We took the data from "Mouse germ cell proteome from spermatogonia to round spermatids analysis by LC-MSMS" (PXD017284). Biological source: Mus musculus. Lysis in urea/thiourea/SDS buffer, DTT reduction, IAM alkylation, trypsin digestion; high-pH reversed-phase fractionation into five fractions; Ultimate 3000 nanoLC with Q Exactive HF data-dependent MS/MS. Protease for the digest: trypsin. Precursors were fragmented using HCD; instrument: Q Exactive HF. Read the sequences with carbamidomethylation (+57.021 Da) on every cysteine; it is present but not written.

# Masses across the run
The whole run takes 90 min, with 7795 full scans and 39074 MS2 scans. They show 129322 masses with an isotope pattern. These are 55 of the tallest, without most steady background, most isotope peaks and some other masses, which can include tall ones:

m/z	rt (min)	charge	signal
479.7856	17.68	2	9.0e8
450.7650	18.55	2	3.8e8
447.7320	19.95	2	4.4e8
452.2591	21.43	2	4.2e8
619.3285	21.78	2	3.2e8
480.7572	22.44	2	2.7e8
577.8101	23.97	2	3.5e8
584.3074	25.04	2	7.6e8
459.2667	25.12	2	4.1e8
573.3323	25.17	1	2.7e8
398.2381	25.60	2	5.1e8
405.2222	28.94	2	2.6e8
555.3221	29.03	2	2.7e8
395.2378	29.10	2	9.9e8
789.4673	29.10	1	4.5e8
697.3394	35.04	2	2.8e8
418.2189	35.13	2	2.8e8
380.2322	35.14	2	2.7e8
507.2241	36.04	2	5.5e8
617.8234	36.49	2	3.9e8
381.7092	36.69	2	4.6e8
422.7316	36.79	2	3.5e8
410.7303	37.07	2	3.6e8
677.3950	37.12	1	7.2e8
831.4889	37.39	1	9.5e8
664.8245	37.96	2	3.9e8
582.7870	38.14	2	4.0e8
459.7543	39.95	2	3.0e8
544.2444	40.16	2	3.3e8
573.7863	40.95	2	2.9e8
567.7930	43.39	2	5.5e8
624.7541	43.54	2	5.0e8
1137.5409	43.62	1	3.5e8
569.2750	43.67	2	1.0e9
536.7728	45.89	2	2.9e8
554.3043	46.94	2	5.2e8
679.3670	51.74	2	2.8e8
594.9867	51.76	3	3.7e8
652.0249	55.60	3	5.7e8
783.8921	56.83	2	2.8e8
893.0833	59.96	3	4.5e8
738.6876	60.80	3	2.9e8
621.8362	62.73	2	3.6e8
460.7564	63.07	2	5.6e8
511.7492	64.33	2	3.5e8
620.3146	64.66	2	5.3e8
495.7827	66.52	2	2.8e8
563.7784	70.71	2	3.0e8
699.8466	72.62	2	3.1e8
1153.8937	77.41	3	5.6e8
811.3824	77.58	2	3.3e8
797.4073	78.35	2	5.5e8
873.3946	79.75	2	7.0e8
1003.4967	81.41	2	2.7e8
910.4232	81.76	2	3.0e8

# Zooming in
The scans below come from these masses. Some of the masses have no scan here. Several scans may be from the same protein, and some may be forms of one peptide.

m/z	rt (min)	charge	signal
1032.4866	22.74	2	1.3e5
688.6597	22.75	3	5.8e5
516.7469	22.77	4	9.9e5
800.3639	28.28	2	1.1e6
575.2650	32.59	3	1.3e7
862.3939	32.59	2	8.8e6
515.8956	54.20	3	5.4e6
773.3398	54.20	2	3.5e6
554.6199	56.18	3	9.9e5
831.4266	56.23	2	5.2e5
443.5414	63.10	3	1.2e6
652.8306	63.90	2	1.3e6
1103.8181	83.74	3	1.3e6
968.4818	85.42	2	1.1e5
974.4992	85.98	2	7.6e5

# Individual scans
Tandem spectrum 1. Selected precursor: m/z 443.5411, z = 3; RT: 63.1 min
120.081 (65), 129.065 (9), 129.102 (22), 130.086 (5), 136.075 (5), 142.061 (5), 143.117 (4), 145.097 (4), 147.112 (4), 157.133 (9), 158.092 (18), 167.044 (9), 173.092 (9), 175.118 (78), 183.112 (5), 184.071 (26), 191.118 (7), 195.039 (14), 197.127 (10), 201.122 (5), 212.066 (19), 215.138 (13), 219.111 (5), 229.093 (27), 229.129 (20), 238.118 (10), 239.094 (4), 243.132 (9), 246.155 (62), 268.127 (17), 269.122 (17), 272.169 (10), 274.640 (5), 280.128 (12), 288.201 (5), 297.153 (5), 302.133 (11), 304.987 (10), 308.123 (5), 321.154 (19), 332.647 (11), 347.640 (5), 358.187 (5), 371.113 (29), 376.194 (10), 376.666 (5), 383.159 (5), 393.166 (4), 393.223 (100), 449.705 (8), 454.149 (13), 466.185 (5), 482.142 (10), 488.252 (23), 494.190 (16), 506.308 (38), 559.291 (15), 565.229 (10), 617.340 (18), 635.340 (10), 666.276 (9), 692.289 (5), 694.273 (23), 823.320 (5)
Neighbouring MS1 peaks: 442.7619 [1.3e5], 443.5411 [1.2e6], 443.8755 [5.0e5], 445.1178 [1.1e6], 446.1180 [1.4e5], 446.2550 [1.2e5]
Matches: no reliable match

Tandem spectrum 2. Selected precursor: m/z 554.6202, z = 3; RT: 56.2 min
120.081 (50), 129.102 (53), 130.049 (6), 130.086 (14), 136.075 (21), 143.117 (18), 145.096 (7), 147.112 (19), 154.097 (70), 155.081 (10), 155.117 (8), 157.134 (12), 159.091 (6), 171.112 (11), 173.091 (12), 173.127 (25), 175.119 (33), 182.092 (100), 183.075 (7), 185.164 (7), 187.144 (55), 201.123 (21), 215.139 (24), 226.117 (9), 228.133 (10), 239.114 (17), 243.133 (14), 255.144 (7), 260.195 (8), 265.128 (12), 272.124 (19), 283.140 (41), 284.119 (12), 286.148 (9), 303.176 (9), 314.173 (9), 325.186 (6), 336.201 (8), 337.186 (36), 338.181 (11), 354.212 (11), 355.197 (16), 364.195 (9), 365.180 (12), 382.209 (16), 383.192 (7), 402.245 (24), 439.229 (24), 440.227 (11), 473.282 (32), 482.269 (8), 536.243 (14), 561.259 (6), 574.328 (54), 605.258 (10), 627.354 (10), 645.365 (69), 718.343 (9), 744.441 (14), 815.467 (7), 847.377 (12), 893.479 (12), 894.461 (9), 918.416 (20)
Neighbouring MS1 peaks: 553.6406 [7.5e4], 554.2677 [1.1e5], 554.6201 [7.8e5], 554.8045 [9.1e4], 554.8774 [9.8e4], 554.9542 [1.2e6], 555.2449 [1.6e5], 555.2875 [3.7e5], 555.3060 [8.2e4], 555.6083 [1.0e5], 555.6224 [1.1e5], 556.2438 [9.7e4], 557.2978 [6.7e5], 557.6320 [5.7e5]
Matches:
1. MKETDLEAVATAVQR (confidence 99%)
From: Exocyst complex component 3 (Exoc3, Q6KAR6)
Interpreted peaks: 175.12: y1 | 286.15: y2-NH3 | 303.18: y2 | 402.25: y3 | 473.28: y4 | 574.33: y5 | 605.26: b5 | 627.35: y6-H2O | 645.37: y6 | 718.34: b6 | 815.47: y8 | 847.38: b7 | 918.42: b8

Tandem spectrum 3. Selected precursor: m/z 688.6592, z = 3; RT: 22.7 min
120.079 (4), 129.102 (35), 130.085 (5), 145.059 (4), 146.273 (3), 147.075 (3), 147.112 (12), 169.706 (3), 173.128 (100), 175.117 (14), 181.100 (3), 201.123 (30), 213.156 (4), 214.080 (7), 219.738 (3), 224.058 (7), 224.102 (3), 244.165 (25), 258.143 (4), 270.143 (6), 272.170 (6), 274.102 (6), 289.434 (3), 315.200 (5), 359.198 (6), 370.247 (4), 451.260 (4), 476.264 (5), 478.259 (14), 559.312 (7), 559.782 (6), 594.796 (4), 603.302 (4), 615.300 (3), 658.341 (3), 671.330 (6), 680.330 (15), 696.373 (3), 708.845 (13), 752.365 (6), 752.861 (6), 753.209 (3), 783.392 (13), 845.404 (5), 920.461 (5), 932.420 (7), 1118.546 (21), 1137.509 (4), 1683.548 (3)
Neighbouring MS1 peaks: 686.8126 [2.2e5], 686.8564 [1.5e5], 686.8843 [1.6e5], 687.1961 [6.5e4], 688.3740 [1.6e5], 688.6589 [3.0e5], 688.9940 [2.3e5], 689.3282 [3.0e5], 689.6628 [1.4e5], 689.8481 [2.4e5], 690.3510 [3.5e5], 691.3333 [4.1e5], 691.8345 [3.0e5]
Matches:
1. SLSSGESGPGSPTHSHSLSPR (confidence 99%)
From: Microtubule-associated serine/threonine-protein kinase 2 (Mast2, Q60592)
Interpreted peaks: 145.06: int. SG | 173.13: a2 | 175.12: y1 | 201.12: b2 | 270.14: b3-H2O | 272.17: y2 | 274.10: int. SGE | 359.20: y3 | 559.31: y5 | 559.78: y10++ | 594.80: y11-NH3++ | 603.30: y11++ | 671.33: y13-H2O++ | 680.33: y13++ | 696.37: y6 | 708.85: y14++ | 752.37: y15++ | 752.86: y15++ isotope | 783.39: y7 | 845.40: y17++ | 920.46: y8 | 932.42: y19++ | 1118.55: y10

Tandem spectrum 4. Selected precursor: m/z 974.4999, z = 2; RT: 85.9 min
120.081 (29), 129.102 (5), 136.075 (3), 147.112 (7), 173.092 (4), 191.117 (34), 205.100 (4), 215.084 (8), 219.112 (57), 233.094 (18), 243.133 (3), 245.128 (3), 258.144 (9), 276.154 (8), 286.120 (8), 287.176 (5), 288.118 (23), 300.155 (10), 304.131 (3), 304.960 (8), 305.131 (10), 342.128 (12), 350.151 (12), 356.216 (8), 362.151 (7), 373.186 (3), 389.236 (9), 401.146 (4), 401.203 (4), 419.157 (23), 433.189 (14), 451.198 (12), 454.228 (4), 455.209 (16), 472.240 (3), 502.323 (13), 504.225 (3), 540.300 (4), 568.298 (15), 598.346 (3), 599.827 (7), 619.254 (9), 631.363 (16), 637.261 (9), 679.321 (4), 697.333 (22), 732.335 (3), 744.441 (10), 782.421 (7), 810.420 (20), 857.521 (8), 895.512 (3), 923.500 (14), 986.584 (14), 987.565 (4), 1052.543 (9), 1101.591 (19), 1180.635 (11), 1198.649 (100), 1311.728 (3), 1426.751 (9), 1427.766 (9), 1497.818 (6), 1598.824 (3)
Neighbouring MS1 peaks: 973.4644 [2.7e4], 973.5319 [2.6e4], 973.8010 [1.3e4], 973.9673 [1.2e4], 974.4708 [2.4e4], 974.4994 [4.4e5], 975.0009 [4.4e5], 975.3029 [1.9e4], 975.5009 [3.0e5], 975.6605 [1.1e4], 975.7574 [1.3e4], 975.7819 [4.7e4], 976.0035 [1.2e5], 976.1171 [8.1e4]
Matches:
1. AFMTADLPN[Deamidated]ELIELLEK (confidence 98%)
From: Clathrin heavy chain 1 (Cltc, Q68FD5)
Interpreted peaks: 120.08: immonium F | 129.10: y1-H2O | 147.11: y1 | 173.09: int. TA | 191.12: a2 | 205.10: int. MT-CO | 215.08: int. MT-H2O | 219.11: b2 | 233.09: int. MT | 243.13: int. EL | 258.14: y2-H2O | 276.15: y2 | 286.12: int. MTA-H2O | 288.12: int. TAD | 300.16: int. ADL | 304.13: int. MTA | 342.13: int. PN[Deamidated]E | 350.15: b3 | 356.22: int. ELI | 389.24: y3 | 401.20: int. TADL | 419.16: int. MTAD | 433.19: b4-H2O | 451.20: b4 | 455.21: int. LPN[Deamidated]E | 502.32: y4 | 504.23: b5-H2O | 568.30: int. PN[Deamidated]ELI | 599.83: y10++ | 619.25: b6-H2O | 631.36: y5 | 637.26: b6 | 697.33: int. PN[Deamidated]ELIE | 732.34: b7-H2O | 744.44: y6 | 857.52: y7 | 986.58: y8 | 1101.59: y9 | 1180.64: y10-H2O | 1198.65: y10 | 1311.73: y11 | 1426.75: y12 | 1427.77: y12 isotope | 1497.82: y13 | 1598.82: y14

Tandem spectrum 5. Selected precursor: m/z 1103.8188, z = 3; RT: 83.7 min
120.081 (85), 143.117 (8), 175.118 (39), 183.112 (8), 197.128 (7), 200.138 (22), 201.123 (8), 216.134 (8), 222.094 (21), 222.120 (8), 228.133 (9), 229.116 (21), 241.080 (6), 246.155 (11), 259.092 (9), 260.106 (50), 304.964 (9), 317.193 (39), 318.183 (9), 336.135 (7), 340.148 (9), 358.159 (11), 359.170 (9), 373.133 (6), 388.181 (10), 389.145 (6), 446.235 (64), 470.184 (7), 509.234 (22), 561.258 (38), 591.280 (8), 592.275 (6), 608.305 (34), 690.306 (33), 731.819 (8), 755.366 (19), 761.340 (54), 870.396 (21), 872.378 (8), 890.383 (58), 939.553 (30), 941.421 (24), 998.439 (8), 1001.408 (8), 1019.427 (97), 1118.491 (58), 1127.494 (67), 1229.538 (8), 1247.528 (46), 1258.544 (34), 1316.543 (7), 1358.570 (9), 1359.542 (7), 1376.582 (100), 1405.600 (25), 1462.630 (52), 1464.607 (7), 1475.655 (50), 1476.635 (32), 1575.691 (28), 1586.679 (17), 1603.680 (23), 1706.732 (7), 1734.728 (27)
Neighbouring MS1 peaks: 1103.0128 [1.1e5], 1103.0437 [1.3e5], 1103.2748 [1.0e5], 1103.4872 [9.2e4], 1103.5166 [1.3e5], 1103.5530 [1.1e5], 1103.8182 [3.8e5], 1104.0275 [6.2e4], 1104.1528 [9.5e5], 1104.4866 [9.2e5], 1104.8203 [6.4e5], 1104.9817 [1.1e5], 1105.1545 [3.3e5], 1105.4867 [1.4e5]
Matches:
1. LEHEVFDAGEMFGIMQVEEVEEAEDEAAR (confidence 99%)
From: Tubulin--tyrosine ligase-like protein 12 (Ttll12, Q3UDE2)
Interpreted peaks: 120.08: immonium F | 175.12: y1 | 200.14: int. QV-CO | 201.12: int. EV-CO | 228.13: int. QV | 229.12: int. EV | 241.08: int. EE-H2O | 246.16: y2 | 259.09: int. EE | 260.11: int. MQ | 317.19: y3 | 318.18: int. FGI | 336.14: int. MFG | 340.15: int. VEE-H2O | 358.16: int. VEE | 359.17: int. MQV | 373.13: int. DAGE | 389.15: int. AGEM | 446.24: y4 | 509.23: b4 | 561.26: y5 | 608.31: b5 | 690.31: y6 | 731.82: b13++ | 755.37: b6 | 761.34: y7 | 870.40: b7 | 872.38: y8-H2O | 890.38: y8 | 941.42: b8 | 998.44: b9 | 1001.41: y9-H2O | 1019.43: y9 | 1118.49: y10 | 1127.49: b10 | 1229.54: y11-H2O | 1247.53: y11 | 1258.54: b11 | 1358.57: y12-H2O | 1359.54: y12-NH3 | 1376.58: y12 | 1405.60: b12 | 1462.63: b13 | 1475.66: y13 | 1575.69: b14 | 1586.68: y14-NH3 | 1603.68: y14 | 1706.73: b15 | 1734.73: y15

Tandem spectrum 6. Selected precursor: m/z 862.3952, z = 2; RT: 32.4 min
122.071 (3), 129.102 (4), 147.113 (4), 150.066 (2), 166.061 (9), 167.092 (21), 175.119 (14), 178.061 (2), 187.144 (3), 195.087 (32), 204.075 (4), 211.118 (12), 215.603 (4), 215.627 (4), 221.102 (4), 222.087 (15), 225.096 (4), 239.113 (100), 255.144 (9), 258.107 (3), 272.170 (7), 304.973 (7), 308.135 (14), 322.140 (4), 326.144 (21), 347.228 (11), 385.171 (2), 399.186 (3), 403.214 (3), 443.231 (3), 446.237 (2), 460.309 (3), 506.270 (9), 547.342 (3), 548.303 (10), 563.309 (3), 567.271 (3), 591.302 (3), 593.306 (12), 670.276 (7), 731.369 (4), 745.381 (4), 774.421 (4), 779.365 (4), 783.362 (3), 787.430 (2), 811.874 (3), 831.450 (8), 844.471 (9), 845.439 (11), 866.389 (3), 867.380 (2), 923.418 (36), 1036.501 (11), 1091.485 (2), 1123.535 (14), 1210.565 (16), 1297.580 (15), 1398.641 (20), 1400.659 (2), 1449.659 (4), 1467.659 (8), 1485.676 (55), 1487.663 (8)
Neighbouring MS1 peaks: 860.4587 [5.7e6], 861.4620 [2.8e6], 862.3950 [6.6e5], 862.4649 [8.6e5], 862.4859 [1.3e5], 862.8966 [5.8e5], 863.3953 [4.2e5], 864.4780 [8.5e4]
Matches:
1. THSTSSSIGSGESPFSR (confidence 99%)
From: Protein NDRG3 (Ndrg3, Q9QYF9)
Interpreted peaks: 175.12: y1 | 211.12: a2 | 221.10: b2-H2O | 225.10: int. HS | 239.11: b2 | 308.14: b3-H2O | 326.14: b3 | 506.27: y4 | 593.31: y5 | 670.28: b7-H2O | 779.37: y7 | 783.36: b8-H2O | 811.87: y16++ | 866.39: y8 | 923.42: y9 | 1036.50: y10 | 1123.54: y11 | 1210.57: y12 | 1398.64: y14 | 1467.66: y15-H2O | 1485.68: y15

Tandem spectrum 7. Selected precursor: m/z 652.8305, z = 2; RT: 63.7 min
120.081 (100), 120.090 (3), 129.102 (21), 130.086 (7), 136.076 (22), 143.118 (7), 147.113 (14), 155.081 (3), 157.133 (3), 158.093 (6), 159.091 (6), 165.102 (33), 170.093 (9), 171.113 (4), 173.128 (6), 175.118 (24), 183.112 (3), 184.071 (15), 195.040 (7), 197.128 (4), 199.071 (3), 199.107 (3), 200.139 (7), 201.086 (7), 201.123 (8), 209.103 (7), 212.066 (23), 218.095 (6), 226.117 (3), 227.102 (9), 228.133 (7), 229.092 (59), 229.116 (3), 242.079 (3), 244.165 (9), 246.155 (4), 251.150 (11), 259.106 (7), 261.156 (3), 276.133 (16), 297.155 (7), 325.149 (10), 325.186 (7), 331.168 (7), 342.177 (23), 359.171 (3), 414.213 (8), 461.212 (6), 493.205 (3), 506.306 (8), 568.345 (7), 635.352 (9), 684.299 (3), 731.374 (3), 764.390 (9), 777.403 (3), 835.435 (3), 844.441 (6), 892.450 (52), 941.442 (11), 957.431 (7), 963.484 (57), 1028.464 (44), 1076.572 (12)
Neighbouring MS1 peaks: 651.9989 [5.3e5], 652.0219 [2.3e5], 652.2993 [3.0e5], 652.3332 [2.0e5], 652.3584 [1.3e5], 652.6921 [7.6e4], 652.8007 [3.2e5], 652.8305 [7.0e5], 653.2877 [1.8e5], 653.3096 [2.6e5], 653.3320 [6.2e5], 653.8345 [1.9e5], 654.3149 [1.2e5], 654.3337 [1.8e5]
Matches:
1. NNLAGAEELFAR (confidence 99%)
From: Clathrin heavy chain 1 (Cltc, Q68FD5)
Interpreted peaks: 120.08: immonium F | 158.09: y1-NH3 | 175.12: y1 | 200.14: int. NL-CO | 201.09: int. AE | 212.07: b2-NH3 | 228.13: int. NL | 229.09: b2 | 246.16: y2 | 325.15: b3-NH3 | 342.18: b3 | 506.31: y4 | 635.35: y5 | 764.39: y6 | 835.44: y7 | 892.45: y8 | 963.48: y9 | 1076.57: y10

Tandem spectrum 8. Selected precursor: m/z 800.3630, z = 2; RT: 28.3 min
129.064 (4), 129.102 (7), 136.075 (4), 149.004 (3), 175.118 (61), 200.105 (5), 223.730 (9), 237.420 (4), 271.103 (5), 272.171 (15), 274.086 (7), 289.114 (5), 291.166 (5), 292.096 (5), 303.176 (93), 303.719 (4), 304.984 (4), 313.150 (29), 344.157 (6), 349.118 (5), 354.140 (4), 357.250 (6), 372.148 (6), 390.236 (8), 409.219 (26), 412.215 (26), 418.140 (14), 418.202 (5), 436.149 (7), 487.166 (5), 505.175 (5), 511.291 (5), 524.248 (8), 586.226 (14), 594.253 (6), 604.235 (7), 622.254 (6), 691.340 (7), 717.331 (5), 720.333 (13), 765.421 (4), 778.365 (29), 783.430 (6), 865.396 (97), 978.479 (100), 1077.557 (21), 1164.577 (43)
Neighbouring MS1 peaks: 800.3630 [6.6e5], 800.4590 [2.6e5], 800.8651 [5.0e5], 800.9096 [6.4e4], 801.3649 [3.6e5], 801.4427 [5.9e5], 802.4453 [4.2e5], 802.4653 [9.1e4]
Matches:
1. SGSGM[Oxidation]SVISSSSVDQR (confidence 99%)
From: Intersectin-1 (Itsn1, Q9Z0R4)
Interpreted peaks: 175.12: y1 | 271.10: b4-H2O | 274.09: int. SGM[Oxidation]-H2O | 289.11: b4 | 292.10: int. SGM[Oxidation] | 303.18: y2 | 349.12: int. GSGM[Oxidation] | 372.15: b5-CH4SO | 418.14: b5-H2O | 418.20: y3 | 436.15: b5 | 505.18: b6-H2O | 594.25: a7 | 604.24: b7-H2O | 622.25: b7 | 691.34: y6 | 717.33: b8-H2O | 778.37: y7 | 865.40: y8 | 978.48: y9 | 1077.56: y10 | 1164.58: y11

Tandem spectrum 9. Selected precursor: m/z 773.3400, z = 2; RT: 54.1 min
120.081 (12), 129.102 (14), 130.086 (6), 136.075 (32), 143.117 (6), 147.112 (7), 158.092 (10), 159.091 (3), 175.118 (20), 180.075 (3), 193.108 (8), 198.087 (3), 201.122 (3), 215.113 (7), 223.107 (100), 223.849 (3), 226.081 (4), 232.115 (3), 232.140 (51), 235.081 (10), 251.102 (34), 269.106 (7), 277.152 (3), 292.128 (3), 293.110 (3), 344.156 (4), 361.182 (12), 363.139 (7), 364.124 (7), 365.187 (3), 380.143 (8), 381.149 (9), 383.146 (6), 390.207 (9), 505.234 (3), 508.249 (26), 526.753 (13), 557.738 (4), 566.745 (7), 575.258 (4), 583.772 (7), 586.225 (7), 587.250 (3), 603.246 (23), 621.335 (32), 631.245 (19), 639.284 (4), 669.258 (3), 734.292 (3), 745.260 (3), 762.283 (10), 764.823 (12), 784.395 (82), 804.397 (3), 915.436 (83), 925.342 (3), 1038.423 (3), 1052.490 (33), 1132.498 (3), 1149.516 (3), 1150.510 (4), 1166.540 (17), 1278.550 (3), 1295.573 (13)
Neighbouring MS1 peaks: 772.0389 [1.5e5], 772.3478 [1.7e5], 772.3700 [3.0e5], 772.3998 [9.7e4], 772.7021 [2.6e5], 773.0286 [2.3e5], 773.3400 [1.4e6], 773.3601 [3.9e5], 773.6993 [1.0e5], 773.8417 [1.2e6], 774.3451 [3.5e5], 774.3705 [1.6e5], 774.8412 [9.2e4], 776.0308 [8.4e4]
Matches:
1. SYENHMYLFEGR (confidence 99%)
From: Chromodomain-helicase-DNA-binding protein 1-like (Chd1l, Q9CXF7)
Interpreted peaks: 120.08: immonium F | 136.08: immonium Y | 158.09: y1-NH3 | 175.12: y1 | 215.11: y2-NH3 | 223.11: a2 | 232.14: y2 | 251.10: b2 | 269.11: int. HM | 277.15: int. YL | 293.11: int. YE | 344.16: y3-NH3 | 361.18: y3 | 363.14: int. ENH-H2O | 380.14: b3 | 381.15: int. ENH | 383.15: int. NHM | 508.25: y4 | 526.75: y8++ | 575.26: y9-NH3++ | 583.77: y9++ | 603.25: a5 | 621.34: y5 | 631.25: b5 | 639.28: y10-H2O++ | 734.29: a6 | 745.26: b6-NH3 | 762.28: b6 | 764.82: parent-NH3++ | 784.40: y6 | 915.44: y7 | 925.34: b7 | 1038.42: b8 | 1052.49: y8 | 1149.52: y9-NH3 | 1150.51: y9-NH3 isotope | 1166.54: y9 | 1278.55: y10-NH3 | 1295.57: y10

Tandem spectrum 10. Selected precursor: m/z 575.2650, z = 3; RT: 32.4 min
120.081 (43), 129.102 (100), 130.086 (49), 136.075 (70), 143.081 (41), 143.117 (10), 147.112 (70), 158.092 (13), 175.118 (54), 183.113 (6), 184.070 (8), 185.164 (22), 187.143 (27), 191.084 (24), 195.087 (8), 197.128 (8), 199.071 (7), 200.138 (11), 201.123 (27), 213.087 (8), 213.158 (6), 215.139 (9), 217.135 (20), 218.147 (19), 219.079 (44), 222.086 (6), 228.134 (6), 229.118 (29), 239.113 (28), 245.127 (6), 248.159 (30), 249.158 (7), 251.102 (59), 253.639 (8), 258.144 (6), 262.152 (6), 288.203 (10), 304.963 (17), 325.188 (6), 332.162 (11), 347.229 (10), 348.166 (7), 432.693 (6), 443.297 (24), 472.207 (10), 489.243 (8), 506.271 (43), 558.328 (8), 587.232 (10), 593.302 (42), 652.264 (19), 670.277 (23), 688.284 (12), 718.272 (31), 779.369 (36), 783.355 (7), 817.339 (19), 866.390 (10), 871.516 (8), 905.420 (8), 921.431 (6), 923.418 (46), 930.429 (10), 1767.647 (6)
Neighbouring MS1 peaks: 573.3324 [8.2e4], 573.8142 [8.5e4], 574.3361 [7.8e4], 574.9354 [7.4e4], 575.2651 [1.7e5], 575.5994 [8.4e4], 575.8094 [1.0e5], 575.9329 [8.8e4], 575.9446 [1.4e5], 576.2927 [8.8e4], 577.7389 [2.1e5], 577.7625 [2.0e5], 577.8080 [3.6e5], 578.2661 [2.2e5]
The same neutral mass as scan 6, at another charge and at about the same time. Recurring here: that scan's b2, y1, y4, y5, y7, y8 and y9.
Matches:
1. THSTSSSIGSGESPFSR (confidence 99%)
From: Protein NDRG3 (Ndrg3, Q9QYF9)
Interpreted peaks: 120.08: immonium F | 158.09: y1-NH3 | 175.12: y1 | 239.11: b2 | 253.64: y4++ | 258.14: int. SIG | 262.15: y2 | 332.16: int. SPF | 489.24: y4-NH3 | 506.27: y4 | 593.30: y5 | 670.28: b7-H2O | 688.28: b7 | 779.37: y7 | 783.36: b8-H2O | 866.39: y8 | 923.42: y9

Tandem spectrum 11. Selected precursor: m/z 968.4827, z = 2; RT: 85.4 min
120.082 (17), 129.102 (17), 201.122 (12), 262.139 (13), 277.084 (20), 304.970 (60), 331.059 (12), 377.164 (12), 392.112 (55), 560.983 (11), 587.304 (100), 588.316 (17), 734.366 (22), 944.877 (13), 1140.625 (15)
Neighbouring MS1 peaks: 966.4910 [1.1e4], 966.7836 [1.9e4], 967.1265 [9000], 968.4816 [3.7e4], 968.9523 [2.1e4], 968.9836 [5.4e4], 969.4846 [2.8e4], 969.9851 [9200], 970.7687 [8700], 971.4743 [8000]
Matches:
1. M[Oxidation]EDLSLGDVLLFPIDDK (confidence 90%)
From: Chromodomain-helicase-DNA-binding protein 1-like (Chd1l, Q9CXF7)
Interpreted peaks: 120.08: immonium F | 129.10: y1-H2O | 201.12: int. LS | 262.14: y2 | 277.08: b2 | 377.16: y3 | 392.11: b3 | 587.30: y5 | 734.37: y6

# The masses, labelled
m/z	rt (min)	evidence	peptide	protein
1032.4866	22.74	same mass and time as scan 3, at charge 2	SLSSGESGPGSPTHSHSLSPR	Mast2
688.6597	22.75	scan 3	SLSSGESGPGSPTHSHSLSPR	Mast2
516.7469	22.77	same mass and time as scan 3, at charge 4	SLSSGESGPGSPTHSHSLSPR	Mast2
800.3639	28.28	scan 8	SGSGM[Oxidation]SVISSSSVDQR	Itsn1
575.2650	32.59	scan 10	THSTSSSIGSGESPFSR	Ndrg3
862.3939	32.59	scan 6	THSTSSSIGSGESPFSR	Ndrg3
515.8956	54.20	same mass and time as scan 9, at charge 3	SYENHMYLFEGR	Chd1l
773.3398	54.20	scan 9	SYENHMYLFEGR	Chd1l
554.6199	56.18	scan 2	MKETDLEAVATAVQR	Exoc3
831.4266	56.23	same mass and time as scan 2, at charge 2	MKETDLEAVATAVQR	Exoc3
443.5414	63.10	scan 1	not assigned	-
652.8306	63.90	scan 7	NNLAGAEELFAR	Cltc
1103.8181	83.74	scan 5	LEHEVFDAGEMFGIMQVEEVEEAEDEAAR	Ttll12
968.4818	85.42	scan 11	M[Oxidation]EDLSLGDVLLFPIDDK	Chd1l
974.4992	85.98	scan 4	AFMTADLPN[Deamidated]ELIELLEK	Cltc

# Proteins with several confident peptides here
- Scans 4 and 7: 2 peptides of Clathrin heavy chain 1 (Cltc, Q68FD5). These scans cover residues 355-366 and 994-1010 of its 1675 residues.
- Scans 9 and 11: 2 peptides of Chromodomain-helicase-DNA-binding protein 1-like (Chd1l, Q9CXF7). These scans cover residues 572-583 and 777-793 of its 900 residues.